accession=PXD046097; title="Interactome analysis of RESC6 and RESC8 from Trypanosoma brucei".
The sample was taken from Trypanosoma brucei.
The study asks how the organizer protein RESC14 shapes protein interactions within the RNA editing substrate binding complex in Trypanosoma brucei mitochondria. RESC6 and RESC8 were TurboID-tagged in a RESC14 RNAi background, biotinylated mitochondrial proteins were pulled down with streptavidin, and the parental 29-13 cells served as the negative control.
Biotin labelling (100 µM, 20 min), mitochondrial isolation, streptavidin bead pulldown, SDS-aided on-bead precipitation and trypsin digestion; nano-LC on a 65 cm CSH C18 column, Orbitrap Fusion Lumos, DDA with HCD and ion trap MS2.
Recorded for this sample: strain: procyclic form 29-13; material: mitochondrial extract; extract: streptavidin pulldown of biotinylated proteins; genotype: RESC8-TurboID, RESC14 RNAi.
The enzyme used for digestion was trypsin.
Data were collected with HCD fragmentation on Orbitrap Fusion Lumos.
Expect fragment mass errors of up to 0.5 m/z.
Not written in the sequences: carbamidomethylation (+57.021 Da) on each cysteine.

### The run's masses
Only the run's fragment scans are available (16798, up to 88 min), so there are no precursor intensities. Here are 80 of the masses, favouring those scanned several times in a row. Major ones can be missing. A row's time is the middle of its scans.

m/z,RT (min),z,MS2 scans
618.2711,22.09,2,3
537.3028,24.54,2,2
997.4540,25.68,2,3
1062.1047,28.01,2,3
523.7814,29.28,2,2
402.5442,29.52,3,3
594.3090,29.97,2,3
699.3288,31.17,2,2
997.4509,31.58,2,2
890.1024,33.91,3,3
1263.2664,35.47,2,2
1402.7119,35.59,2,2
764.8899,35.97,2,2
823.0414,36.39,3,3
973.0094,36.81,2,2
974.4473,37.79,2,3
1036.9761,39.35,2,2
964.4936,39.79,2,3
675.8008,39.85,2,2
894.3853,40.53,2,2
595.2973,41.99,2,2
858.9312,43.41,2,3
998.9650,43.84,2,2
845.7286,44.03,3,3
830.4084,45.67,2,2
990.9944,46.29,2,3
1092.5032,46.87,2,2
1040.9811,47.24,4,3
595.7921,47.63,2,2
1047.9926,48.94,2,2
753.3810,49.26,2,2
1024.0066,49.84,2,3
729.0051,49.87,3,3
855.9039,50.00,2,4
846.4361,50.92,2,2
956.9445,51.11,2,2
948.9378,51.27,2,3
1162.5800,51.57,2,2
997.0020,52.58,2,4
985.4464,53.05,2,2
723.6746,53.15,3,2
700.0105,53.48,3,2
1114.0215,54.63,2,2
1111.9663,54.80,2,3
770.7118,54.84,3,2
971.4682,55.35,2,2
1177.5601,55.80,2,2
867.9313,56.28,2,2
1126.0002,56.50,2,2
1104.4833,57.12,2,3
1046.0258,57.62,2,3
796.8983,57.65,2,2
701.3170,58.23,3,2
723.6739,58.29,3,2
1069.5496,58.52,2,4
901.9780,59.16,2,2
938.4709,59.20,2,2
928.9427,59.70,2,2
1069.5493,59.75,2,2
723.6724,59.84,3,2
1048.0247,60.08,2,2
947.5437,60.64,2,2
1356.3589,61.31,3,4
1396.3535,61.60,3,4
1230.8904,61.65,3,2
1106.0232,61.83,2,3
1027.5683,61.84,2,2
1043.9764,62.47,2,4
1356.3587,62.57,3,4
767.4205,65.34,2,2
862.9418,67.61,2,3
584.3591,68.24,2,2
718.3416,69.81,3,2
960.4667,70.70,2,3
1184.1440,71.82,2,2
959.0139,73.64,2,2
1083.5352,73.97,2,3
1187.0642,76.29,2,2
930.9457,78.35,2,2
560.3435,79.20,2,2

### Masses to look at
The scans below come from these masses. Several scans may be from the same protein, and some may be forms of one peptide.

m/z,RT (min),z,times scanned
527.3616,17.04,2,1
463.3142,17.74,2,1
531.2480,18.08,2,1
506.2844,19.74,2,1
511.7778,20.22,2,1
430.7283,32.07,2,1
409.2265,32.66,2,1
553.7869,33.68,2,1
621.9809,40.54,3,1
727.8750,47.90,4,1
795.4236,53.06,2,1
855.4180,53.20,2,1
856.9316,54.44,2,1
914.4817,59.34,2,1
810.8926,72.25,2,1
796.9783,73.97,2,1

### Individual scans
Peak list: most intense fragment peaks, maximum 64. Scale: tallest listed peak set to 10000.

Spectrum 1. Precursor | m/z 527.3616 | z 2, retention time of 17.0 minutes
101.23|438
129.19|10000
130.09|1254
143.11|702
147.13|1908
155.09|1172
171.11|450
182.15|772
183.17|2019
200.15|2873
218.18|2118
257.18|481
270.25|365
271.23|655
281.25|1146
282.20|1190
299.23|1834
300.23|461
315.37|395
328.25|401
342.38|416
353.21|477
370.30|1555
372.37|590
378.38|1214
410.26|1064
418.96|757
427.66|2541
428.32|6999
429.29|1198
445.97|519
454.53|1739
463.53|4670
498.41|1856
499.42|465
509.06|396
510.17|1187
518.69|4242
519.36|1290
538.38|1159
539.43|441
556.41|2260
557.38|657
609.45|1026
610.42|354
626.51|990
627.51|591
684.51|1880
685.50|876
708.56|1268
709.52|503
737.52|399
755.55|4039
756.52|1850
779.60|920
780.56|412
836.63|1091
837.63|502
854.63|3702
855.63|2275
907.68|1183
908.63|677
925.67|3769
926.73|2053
Matched peaks: 147.13 y1 +K | 218.18 y2 +A | 428.32 y4 +PL | 556.41 y5 +K | 684.51 y6 +K | 755.55 y7 +A | 378.38 y7²⁺ | 854.63 y8 +V | 925.67 y9 +A | 463.53 y9²⁺ | 200.15 b2 +KA | 299.23 b3 +V | 370.30 b4 +A | 498.41 b5 +K | 626.51 b6 +K | 836.63 b8 +PL | 907.68 b9 +A | 129.19 y1-H2O | 538.38 y5-H2O | 737.52 y7-H2O | 182.15 b2-H2O | 183.17 b2-NH3 | 281.25 b3-H2O | 282.20 b3-NH3 | 353.21 b4-NH3 | 609.45 b6-NH3 | 101.23 a1 | 271.23 a3 | 342.38 a4 | 518.69 precursor-H2O²⁺ | 429.29 y4+i | 499.42 b5+i | 557.38 y5+i | 610.42 b6-NH3+i | 685.50 y6+i | 756.52 y7+i | 855.63 y8+i | 926.73 y9+i
Top hit: KAVAKKPLAK (prob. 99%)

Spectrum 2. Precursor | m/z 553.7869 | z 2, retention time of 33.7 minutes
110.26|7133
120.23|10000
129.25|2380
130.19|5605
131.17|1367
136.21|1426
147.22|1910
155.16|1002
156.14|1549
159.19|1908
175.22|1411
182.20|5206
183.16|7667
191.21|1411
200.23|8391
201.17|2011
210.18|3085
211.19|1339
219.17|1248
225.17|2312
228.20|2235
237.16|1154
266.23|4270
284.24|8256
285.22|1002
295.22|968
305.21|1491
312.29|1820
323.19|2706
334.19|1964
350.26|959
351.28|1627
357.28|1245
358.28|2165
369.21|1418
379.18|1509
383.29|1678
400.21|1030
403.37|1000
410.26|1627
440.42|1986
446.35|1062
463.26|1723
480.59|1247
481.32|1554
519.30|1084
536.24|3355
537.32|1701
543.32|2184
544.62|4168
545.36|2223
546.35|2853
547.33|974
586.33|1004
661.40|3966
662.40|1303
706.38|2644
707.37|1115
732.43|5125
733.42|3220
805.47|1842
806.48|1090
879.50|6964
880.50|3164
Matched peaks: 147.22 y1 +K | 284.24 y2 +H | 383.29 y3 +V | 546.35 y4 +Y | 661.40 y5 +D | 732.43 y6 +A | 879.50 y7 +F | 440.42 y7²⁺ | 228.20 b2 +QV | 446.35 b4 +FA | 266.23 y2-H2O | 210.18 b2-H2O | 357.28 b3-H2O | 358.28 b3-NH3 | 543.32 b5-H2O | 706.38 b6-H2O | 805.47 b7-H2O | 200.23 a2 | 544.62 precursor-H2O²⁺ | 110.26 immonium H | 120.23 immonium F | 136.21 immonium Y | 547.33 y4+i | 662.40 y5+i | 806.48 b7-H2O+i | 880.50 y7+i
Top hit: QVFADYVHK (prob. 99%)

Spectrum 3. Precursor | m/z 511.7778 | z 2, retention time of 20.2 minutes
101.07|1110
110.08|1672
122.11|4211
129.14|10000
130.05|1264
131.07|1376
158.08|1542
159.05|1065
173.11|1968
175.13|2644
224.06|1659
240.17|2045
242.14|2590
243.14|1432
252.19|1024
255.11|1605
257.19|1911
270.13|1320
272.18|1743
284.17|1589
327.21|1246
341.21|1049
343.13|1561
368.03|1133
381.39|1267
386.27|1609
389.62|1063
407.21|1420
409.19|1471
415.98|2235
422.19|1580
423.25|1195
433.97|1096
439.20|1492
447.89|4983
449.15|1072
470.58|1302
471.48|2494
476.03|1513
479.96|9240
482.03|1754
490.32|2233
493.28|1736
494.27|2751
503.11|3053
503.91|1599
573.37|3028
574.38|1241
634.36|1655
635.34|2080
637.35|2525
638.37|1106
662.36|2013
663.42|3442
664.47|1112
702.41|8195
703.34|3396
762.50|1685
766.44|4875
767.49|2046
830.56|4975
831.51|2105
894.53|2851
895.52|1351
Matched peaks: 175.13 y1 +R | 272.18 y2 +P | 343.13 y3 +A | 490.32 y4 +F | 637.35 y5 +M(ox) | 766.44 y6 +E | 894.53 y7 +K | 447.89 y7²⁺ | 257.19 b2 +KK | 386.27 b3 +E | 158.08 y1-NH3 | 240.17 b2-NH3 | 662.36 b5-H2O | 830.56 b7-H2O | 101.07 a1 | 503.11 precursor-H2O²⁺ | 638.37 y5+i | 767.49 y6+i | 831.51 b7-H2O+i | 895.52 y7+i
Top hit: KKEM(ox)FAPR (prob. 99%)

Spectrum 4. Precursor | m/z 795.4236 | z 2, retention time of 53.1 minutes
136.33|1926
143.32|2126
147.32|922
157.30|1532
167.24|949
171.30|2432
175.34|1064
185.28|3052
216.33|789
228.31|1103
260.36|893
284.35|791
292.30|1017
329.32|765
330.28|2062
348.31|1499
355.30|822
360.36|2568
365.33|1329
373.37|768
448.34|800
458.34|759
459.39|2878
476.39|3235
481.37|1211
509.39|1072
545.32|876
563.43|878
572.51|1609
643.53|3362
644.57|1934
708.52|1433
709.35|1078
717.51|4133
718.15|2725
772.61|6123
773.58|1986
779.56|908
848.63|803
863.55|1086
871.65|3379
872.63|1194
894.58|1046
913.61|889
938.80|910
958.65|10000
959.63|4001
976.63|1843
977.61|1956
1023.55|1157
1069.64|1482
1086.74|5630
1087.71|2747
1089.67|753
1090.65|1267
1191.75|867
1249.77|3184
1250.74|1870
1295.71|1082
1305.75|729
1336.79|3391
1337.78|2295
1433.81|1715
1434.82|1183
Matched peaks: 175.34 y1 +R | 360.36 y3 +GQ | 459.39 y4 +V | 572.51 y5 +I | 643.53 y6 +A | 772.61 y7 +E | 871.65 y8 +V | 958.65 y9 +S | 1086.74 y10 +Q | 1249.77 y11 +Y | 1336.79 y12 +S | 1433.81 y13 +P | 717.51 y13²⁺ | 157.30 b2 +GV | 476.39 a5 | 136.33 immonium Y | 773.58 y7+i | 872.63 y8+i | 959.63 y9+i | 1087.71 y10+i | 1250.74 y11+i | 1337.78 y12+i | 1434.82 y13+i
Top hit: GVPSYQSVEAIVGQR (prob. 99%)

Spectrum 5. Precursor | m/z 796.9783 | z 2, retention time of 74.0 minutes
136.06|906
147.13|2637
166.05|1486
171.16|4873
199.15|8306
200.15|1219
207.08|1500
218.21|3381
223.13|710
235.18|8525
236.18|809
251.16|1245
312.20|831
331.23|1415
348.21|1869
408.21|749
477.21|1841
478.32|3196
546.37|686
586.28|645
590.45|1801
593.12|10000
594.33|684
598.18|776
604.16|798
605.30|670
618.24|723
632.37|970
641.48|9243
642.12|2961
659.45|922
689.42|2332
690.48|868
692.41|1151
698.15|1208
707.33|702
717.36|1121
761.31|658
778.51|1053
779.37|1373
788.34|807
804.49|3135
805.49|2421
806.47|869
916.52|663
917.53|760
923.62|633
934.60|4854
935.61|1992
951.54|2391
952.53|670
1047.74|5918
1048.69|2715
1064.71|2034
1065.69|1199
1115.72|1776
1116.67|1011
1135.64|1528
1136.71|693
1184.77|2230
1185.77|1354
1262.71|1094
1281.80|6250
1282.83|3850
Matched peaks: 147.13 y1 +K | 218.21 y2 +A | 331.23 y3 +L | 478.32 y4 +F | 692.41 y6 +VD | 805.49 y7 +L | 934.60 y8 +E | 1047.74 y9 +I | 1184.77 y10 +H | 593.12 y10²⁺ | 1281.80 y11 +P | 698.15 y12²⁺ +I | 199.15 b2 +VV | 312.20 b3 +I | 546.37 b5 +PH | 659.45 b6 +I | 1115.72 b10 | 1262.71 b11 +F | 916.52 y8-H2O | 917.53 y8-NH3 | 171.16 a2 | 641.48 b6-H2O or y11²⁺ | 806.47 y7+i | 935.61 y8+i | 1048.69 y9+i | 1116.67 b10+i | 1185.77 y10+i | 1282.83 y11+i
Top hit: VVIPHIELVDFLAK (prob. 99%)

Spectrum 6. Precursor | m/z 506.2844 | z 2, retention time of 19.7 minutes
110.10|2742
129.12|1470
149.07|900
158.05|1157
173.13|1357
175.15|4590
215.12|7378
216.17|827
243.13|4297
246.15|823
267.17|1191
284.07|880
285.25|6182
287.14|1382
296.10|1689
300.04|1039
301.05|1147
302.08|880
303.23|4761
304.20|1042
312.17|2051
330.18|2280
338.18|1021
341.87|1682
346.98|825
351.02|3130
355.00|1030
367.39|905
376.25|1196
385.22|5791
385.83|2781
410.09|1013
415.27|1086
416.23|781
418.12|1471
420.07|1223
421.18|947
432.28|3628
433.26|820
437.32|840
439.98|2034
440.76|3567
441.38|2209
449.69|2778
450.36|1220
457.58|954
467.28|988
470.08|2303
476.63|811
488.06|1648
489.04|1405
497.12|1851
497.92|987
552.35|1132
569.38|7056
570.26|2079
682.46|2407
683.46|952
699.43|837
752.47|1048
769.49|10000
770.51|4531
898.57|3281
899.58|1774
Matched peaks: 175.15 y1 +R | 303.23 y2 +K | 432.28 y3 +E | 569.38 y4 +H | 682.46 y5 +L | 341.87 y5²⁺ | 769.49 y6 +S | 385.22 y6²⁺ | 898.57 y7 +E | 243.13 b2 +LE | 330.18 b3 +S | 752.47 y6-NH3 | 312.17 b3-H2O | 215.12 a2 | 285.25 y2-H2O or y4²⁺ | 415.27 y3-NH3 or a4 | 552.35 y4-NH3 or a5 | 110.10 immonium H | 433.26 y3+i | 570.26 y4+i | 683.46 y5+i | 770.51 y6+i | 899.58 y7+i
Top hit: LESLHEKR (prob. 99%)

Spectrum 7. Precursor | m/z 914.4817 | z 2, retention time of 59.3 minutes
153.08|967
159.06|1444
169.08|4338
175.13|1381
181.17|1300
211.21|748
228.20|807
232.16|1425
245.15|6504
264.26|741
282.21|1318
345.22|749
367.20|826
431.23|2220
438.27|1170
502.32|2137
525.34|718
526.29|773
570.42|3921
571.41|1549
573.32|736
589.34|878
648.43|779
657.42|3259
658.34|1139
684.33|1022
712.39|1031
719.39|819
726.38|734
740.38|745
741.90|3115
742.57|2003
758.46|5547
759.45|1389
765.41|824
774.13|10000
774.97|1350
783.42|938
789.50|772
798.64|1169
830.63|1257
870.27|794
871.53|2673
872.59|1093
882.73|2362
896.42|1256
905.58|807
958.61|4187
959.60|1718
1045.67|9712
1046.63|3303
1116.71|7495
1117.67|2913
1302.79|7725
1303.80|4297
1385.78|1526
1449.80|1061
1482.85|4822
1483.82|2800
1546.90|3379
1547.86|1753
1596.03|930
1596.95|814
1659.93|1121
Matched peaks: 175.13 y1 +R | 232.16 y2 +G | 345.22 y3 +L | 570.42 y5 +PQ | 657.42 y6 +S | 758.46 y7 +T | 871.53 y8 +L | 958.61 y9 +S | 1045.67 y10 +S | 1116.71 y11 +A | 1302.79 y12 +W | 1449.80 y13 +M(ox) | 1546.90 y14 +P | 774.13 y14²⁺ | 1659.93 y15 +L | 830.63 y15²⁺ | 169.08 b2 +AP | 282.21 b3 +L | 526.29 b5 +PM(ox) | 712.39 b6 +W | 783.42 b7 +A | 1483.82 b14 | 740.38 y7-H2O | 870.27 y16-H2O²⁺ | 264.26 b3-H2O | 765.41 b7-H2O | 905.58 precursor-H2O²⁺ | 159.06 immonium W | 571.41 y5+i | 658.34 y6+i | 759.45 y7+i | 872.59 y8+i | 959.60 y9+i | 1046.63 y10+i | 1117.67 y11+i | 1303.80 y12+i | 1547.86 y14+i
Top hit: APLPM(ox)WASSLTSPQLGR (prob. 99%)

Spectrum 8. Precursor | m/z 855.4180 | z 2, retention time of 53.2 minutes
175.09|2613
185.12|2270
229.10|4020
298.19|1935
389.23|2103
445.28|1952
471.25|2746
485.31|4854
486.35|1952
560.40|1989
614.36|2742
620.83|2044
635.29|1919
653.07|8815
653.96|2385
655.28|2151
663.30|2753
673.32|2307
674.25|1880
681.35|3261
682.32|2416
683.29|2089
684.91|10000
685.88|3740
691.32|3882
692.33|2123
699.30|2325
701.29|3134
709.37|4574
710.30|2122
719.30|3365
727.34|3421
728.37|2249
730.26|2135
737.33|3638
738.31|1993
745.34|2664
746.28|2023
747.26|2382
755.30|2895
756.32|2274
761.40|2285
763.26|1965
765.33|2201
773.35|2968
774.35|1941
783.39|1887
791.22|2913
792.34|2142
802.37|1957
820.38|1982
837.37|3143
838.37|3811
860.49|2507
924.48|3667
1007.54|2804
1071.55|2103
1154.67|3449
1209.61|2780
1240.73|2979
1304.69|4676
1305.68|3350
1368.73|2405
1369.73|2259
Matched peaks: nothing assigned
Top hit: unknown

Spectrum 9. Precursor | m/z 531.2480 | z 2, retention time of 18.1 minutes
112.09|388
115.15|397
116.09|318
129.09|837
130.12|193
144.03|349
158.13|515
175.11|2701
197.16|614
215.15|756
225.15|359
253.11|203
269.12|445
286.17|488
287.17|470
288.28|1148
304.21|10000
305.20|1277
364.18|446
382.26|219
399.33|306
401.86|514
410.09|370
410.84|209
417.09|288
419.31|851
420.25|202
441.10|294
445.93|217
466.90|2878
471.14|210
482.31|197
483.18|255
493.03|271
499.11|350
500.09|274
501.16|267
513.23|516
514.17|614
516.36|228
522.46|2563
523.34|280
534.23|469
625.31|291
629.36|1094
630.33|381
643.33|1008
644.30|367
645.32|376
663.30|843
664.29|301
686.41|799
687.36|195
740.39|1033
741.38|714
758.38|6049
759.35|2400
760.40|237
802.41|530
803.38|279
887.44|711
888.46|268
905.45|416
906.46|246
Matched peaks: 175.11 y1 +R | 304.21 y2 +E | 419.31 y3 +D | 534.23 y4 +D | 663.30 y5 +E | 466.90 y7²⁺ +LR | 399.33 b3 +ELR | 643.33 b5 +ED | 758.38 b6 +D | 887.44 b7 +E | 158.13 y1-NH3 | 286.17 y2-H2O | 645.32 y5-H2O | 802.41 y6-NH3 | 225.15 b2-H2O | 382.26 b3-NH3 | 625.31 b5-H2O | 740.39 b6-H2O | 215.15 a2 | 522.46 precursor-H2O²⁺ | 420.25 y3+i | 644.30 b5+i | 664.29 y5+i | 759.35 b6+i | 803.38 y6-NH3+i | 888.46 b7+i
Top hit: ELREDDER (prob. 99%)

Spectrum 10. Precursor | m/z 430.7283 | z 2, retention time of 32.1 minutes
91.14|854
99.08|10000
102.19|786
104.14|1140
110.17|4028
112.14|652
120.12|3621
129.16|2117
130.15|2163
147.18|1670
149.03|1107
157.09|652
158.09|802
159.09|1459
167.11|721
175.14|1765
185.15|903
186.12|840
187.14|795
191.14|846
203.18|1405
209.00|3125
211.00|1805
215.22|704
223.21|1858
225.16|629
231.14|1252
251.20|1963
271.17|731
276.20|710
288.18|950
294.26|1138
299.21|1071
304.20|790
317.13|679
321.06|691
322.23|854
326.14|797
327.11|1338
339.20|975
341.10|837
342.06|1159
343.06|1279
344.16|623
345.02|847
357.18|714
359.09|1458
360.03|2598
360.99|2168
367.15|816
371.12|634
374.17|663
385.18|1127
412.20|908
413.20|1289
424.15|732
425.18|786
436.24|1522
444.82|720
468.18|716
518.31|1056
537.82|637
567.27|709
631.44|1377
Matched peaks: 147.18 y1 +K | 425.18 y3 +MF | 251.20 b2 +HL | 322.23 b3 +A | 436.24 b4 +N | 567.27 b5 +M | 129.16 y1-H2O | 130.15 y1-NH3 | 276.20 y2-H2O | 304.20 b3-H2O | 223.21 a2 | 294.26 y2 or a3 | 104.14 immonium M | 120.12 immonium F
Top hit: HLANMFK (prob. 98%)

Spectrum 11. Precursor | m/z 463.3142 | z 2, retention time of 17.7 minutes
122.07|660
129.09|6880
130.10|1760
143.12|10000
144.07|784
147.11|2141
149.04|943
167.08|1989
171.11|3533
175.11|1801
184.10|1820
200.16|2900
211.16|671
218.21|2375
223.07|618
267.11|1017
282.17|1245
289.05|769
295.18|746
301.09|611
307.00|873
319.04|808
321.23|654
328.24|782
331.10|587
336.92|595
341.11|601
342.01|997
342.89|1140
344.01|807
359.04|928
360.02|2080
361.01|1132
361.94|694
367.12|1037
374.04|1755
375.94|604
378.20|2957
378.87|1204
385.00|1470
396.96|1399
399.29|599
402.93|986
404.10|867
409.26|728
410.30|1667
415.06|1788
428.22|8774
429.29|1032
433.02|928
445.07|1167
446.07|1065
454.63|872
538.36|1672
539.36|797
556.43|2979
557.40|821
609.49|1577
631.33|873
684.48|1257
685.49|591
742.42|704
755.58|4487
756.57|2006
Compared with scan 1, this peptide measures about 128.09 Da lighter. Shared peaks include scan 1's y1, y2, y4, y5, y6 and y7. Moved by the same mass: scan 1's b3 to 171.11 (b2 here).
Matched peaks: 147.11 y1 +K | 218.21 y2 +A | 331.10 y3 +L | 428.22 y4 +P | 556.43 y5 +K | 684.48 y6 +K | 342.89 y6²⁺ | 755.58 y7 +A | 171.11 b2 +AV | 129.09 y1-H2O | 200.16 y2-H2O | 143.12 a2 | 429.29 y4+i | 557.40 y5+i | 685.49 y6+i | 756.57 y7+i
Top hit: AVAKKPLAK (prob. 99%)

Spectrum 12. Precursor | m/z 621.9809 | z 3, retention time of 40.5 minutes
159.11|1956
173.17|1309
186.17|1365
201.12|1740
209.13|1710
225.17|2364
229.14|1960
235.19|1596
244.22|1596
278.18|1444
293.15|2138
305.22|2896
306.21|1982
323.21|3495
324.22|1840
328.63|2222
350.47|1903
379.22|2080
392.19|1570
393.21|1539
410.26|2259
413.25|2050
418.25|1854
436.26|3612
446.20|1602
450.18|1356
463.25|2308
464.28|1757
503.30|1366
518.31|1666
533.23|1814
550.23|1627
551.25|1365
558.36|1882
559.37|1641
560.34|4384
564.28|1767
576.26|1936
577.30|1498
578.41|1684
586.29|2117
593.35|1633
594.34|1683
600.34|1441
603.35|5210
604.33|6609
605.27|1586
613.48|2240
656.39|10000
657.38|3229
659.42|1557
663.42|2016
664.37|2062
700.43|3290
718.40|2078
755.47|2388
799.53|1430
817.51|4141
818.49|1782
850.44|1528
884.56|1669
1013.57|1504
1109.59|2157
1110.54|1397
Matched peaks: 244.22 y2 +PK | 559.37 y5 +NNS | 656.39 y6 +P | 755.47 y7 +V | 884.56 y8 +E | 235.19 b2 +HP | 518.31 b5 +PDA | 718.40 b7 +LS | 817.51 b8 +V | 1109.59 b10 +YE | 850.44 b16-H2O²⁺ | 603.35 a6 | 700.43 b7-H2O or y13-H2O²⁺ | 657.38 y6+i | 818.49 b8+i | 1110.54 b10+i
Top hit: HPPDALSVYEVPNNSPK (prob. 99%)

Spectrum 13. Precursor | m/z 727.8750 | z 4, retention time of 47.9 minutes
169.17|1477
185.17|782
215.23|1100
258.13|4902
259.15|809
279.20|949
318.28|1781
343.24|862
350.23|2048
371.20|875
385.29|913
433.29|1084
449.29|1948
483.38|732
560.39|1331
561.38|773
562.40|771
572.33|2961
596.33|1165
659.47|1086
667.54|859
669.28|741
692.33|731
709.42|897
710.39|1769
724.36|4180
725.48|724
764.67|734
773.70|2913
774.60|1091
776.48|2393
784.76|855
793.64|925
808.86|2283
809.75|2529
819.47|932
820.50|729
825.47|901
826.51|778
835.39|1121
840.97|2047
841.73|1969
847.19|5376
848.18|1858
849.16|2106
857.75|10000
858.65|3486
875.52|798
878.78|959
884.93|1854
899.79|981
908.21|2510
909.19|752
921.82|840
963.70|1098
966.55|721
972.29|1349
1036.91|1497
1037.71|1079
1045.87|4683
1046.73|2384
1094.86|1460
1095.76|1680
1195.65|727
Matched peaks: nothing assigned
Top hit: unidentified

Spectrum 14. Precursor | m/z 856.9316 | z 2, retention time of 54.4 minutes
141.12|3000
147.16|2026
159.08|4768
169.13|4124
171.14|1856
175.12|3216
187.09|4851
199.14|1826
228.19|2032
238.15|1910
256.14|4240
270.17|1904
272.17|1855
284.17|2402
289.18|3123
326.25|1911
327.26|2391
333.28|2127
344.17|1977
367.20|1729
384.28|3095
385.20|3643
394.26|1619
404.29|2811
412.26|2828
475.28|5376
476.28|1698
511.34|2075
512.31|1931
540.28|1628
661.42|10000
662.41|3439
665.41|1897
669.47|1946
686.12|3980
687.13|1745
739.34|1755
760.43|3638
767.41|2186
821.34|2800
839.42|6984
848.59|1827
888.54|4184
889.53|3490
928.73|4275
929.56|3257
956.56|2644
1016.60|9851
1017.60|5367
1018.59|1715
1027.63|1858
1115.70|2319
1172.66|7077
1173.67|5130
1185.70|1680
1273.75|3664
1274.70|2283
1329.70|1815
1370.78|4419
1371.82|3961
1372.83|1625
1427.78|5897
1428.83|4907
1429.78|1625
Matched peaks: 175.12 y1 +R | 289.18 y2 +N | 475.28 y3 +W | 661.42 y4 +W | 760.43 y5 +V | 888.54 y6 +Q | 1016.60 y7 +Q | 1115.70 y8 +V | 1172.66 y9 +G | 1273.75 y10 +T | 1370.78 y11 +P | 686.12 y11²⁺ | 1427.78 y12 +G | 187.09 b2 +DA | 272.17 y2-NH3 | 169.13 b2-H2O | 412.26 a5 | 669.47 a8 | 476.28 y3+i | 662.41 y4+i | 1017.60 y7+i | 1173.67 y9+i | 1274.70 y10+i | 1371.82 y11+i | 1428.83 y12+i
Top hit: DAVGPTGVQQVWWNR (prob. 99%)

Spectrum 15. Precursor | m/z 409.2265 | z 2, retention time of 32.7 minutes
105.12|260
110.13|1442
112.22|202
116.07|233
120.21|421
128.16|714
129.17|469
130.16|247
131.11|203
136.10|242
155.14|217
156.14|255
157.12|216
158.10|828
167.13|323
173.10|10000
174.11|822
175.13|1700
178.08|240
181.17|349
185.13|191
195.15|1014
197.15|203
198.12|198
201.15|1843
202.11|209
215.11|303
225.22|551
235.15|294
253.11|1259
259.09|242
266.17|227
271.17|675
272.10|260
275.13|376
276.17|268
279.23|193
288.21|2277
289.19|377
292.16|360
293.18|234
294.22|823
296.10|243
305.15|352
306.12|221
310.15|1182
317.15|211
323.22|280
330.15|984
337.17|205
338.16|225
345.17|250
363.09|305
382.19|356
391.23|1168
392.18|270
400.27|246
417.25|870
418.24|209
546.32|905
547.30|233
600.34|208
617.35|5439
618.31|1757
Matched peaks: 175.13 y1 +R | 288.21 y2 +L | 417.25 y3 +E | 546.32 y4 +E | 617.35 y5 +A | 201.15 b2 +SI | 158.10 y1-NH3 | 271.17 y2-NH3 | 600.34 y5-NH3 | 173.10 a2 | 418.24 y3+i | 547.30 y4+i | 618.31 y5+i
Top hit: SIAEELR (prob. 50%); SLAEELR (prob. 50%)
Mass alone cannot separate the I and L versions.

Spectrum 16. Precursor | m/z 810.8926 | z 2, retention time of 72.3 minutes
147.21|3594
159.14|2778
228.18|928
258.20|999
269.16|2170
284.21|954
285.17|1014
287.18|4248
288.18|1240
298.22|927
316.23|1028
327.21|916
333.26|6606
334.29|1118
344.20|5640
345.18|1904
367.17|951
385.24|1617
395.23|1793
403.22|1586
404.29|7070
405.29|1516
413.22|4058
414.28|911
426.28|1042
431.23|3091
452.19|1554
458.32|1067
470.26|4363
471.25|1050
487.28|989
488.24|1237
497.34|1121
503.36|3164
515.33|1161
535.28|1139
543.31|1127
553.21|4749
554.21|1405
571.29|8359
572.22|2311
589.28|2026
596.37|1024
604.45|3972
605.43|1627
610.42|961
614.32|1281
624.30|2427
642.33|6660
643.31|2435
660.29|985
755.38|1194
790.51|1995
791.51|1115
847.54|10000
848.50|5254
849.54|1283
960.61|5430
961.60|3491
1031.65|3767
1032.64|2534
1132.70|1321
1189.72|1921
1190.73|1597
Matched peaks: nothing assigned
Top hit: no peptide assigned

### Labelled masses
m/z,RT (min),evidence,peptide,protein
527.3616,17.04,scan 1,KAVAKKPLAK,H1B80
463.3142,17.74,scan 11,AVAKKPLAK,H1B80
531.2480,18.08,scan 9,ELREDDER,Kinteoplast poly(A) polymerase complex 1 subunit (Q381K1)
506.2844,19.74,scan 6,LESLHEKR,Kinteoplast poly(A) polymerase complex 1 subunit (Q381K1)
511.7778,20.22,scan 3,KKEM(ox)FAPR,Tb04.1D20.170
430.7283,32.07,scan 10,HLANMFK,Kinteoplast poly(A) polymerase complex 1 subunit (Q381K1)
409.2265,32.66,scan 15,SIAEELR (I or L uncertain),Kinteoplast poly(A) polymerase complex 1 subunit (Q381K1)
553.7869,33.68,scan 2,QVFADYVHK,Kinteoplast poly(A) polymerase complex 1 subunit (Q381K1)
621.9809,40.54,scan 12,HPPDALSVYEVPNNSPK,Tb04.1D20.170
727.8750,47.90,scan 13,not assigned,-
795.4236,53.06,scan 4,GVPSYQSVEAIVGQR,Tb04.1D20.170
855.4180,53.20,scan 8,not assigned,-
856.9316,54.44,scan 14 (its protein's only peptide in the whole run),DAVGPTGVQQVWWNR,KRET1 (rests on one peptide)
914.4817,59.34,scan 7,APLPM(ox)WASSLTSPQLGR,Tb04.1D20.170
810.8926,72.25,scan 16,not assigned,-
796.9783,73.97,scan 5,VVIPHIELVDFLAK,"Cytochrome c oxidase subunit V, putative (Q38FK9)"

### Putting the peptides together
- Scans 1 and 11: 2 peptides of Histone H1 (H1B80, Q9N6S6). These scans cover residues 34-43 of its 80 residues.
- Scans 2, 6, 9, 10 and 15: 5 peptides of Kinteoplast poly(A) polymerase complex 1 subunit (Tb11.01.7510, Q381K1). These scans cover residues 198-206, 234-240, 459-466, 598-604 and 664-671 of its 754 residues.
- Scans 3, 4, 7 and 12: 4 peptides of SET domain-containing protein (Tb04.1D20.170, Q57Y34). These scans cover residues 31-38, 73-106 and 234-248 of its 563 residues.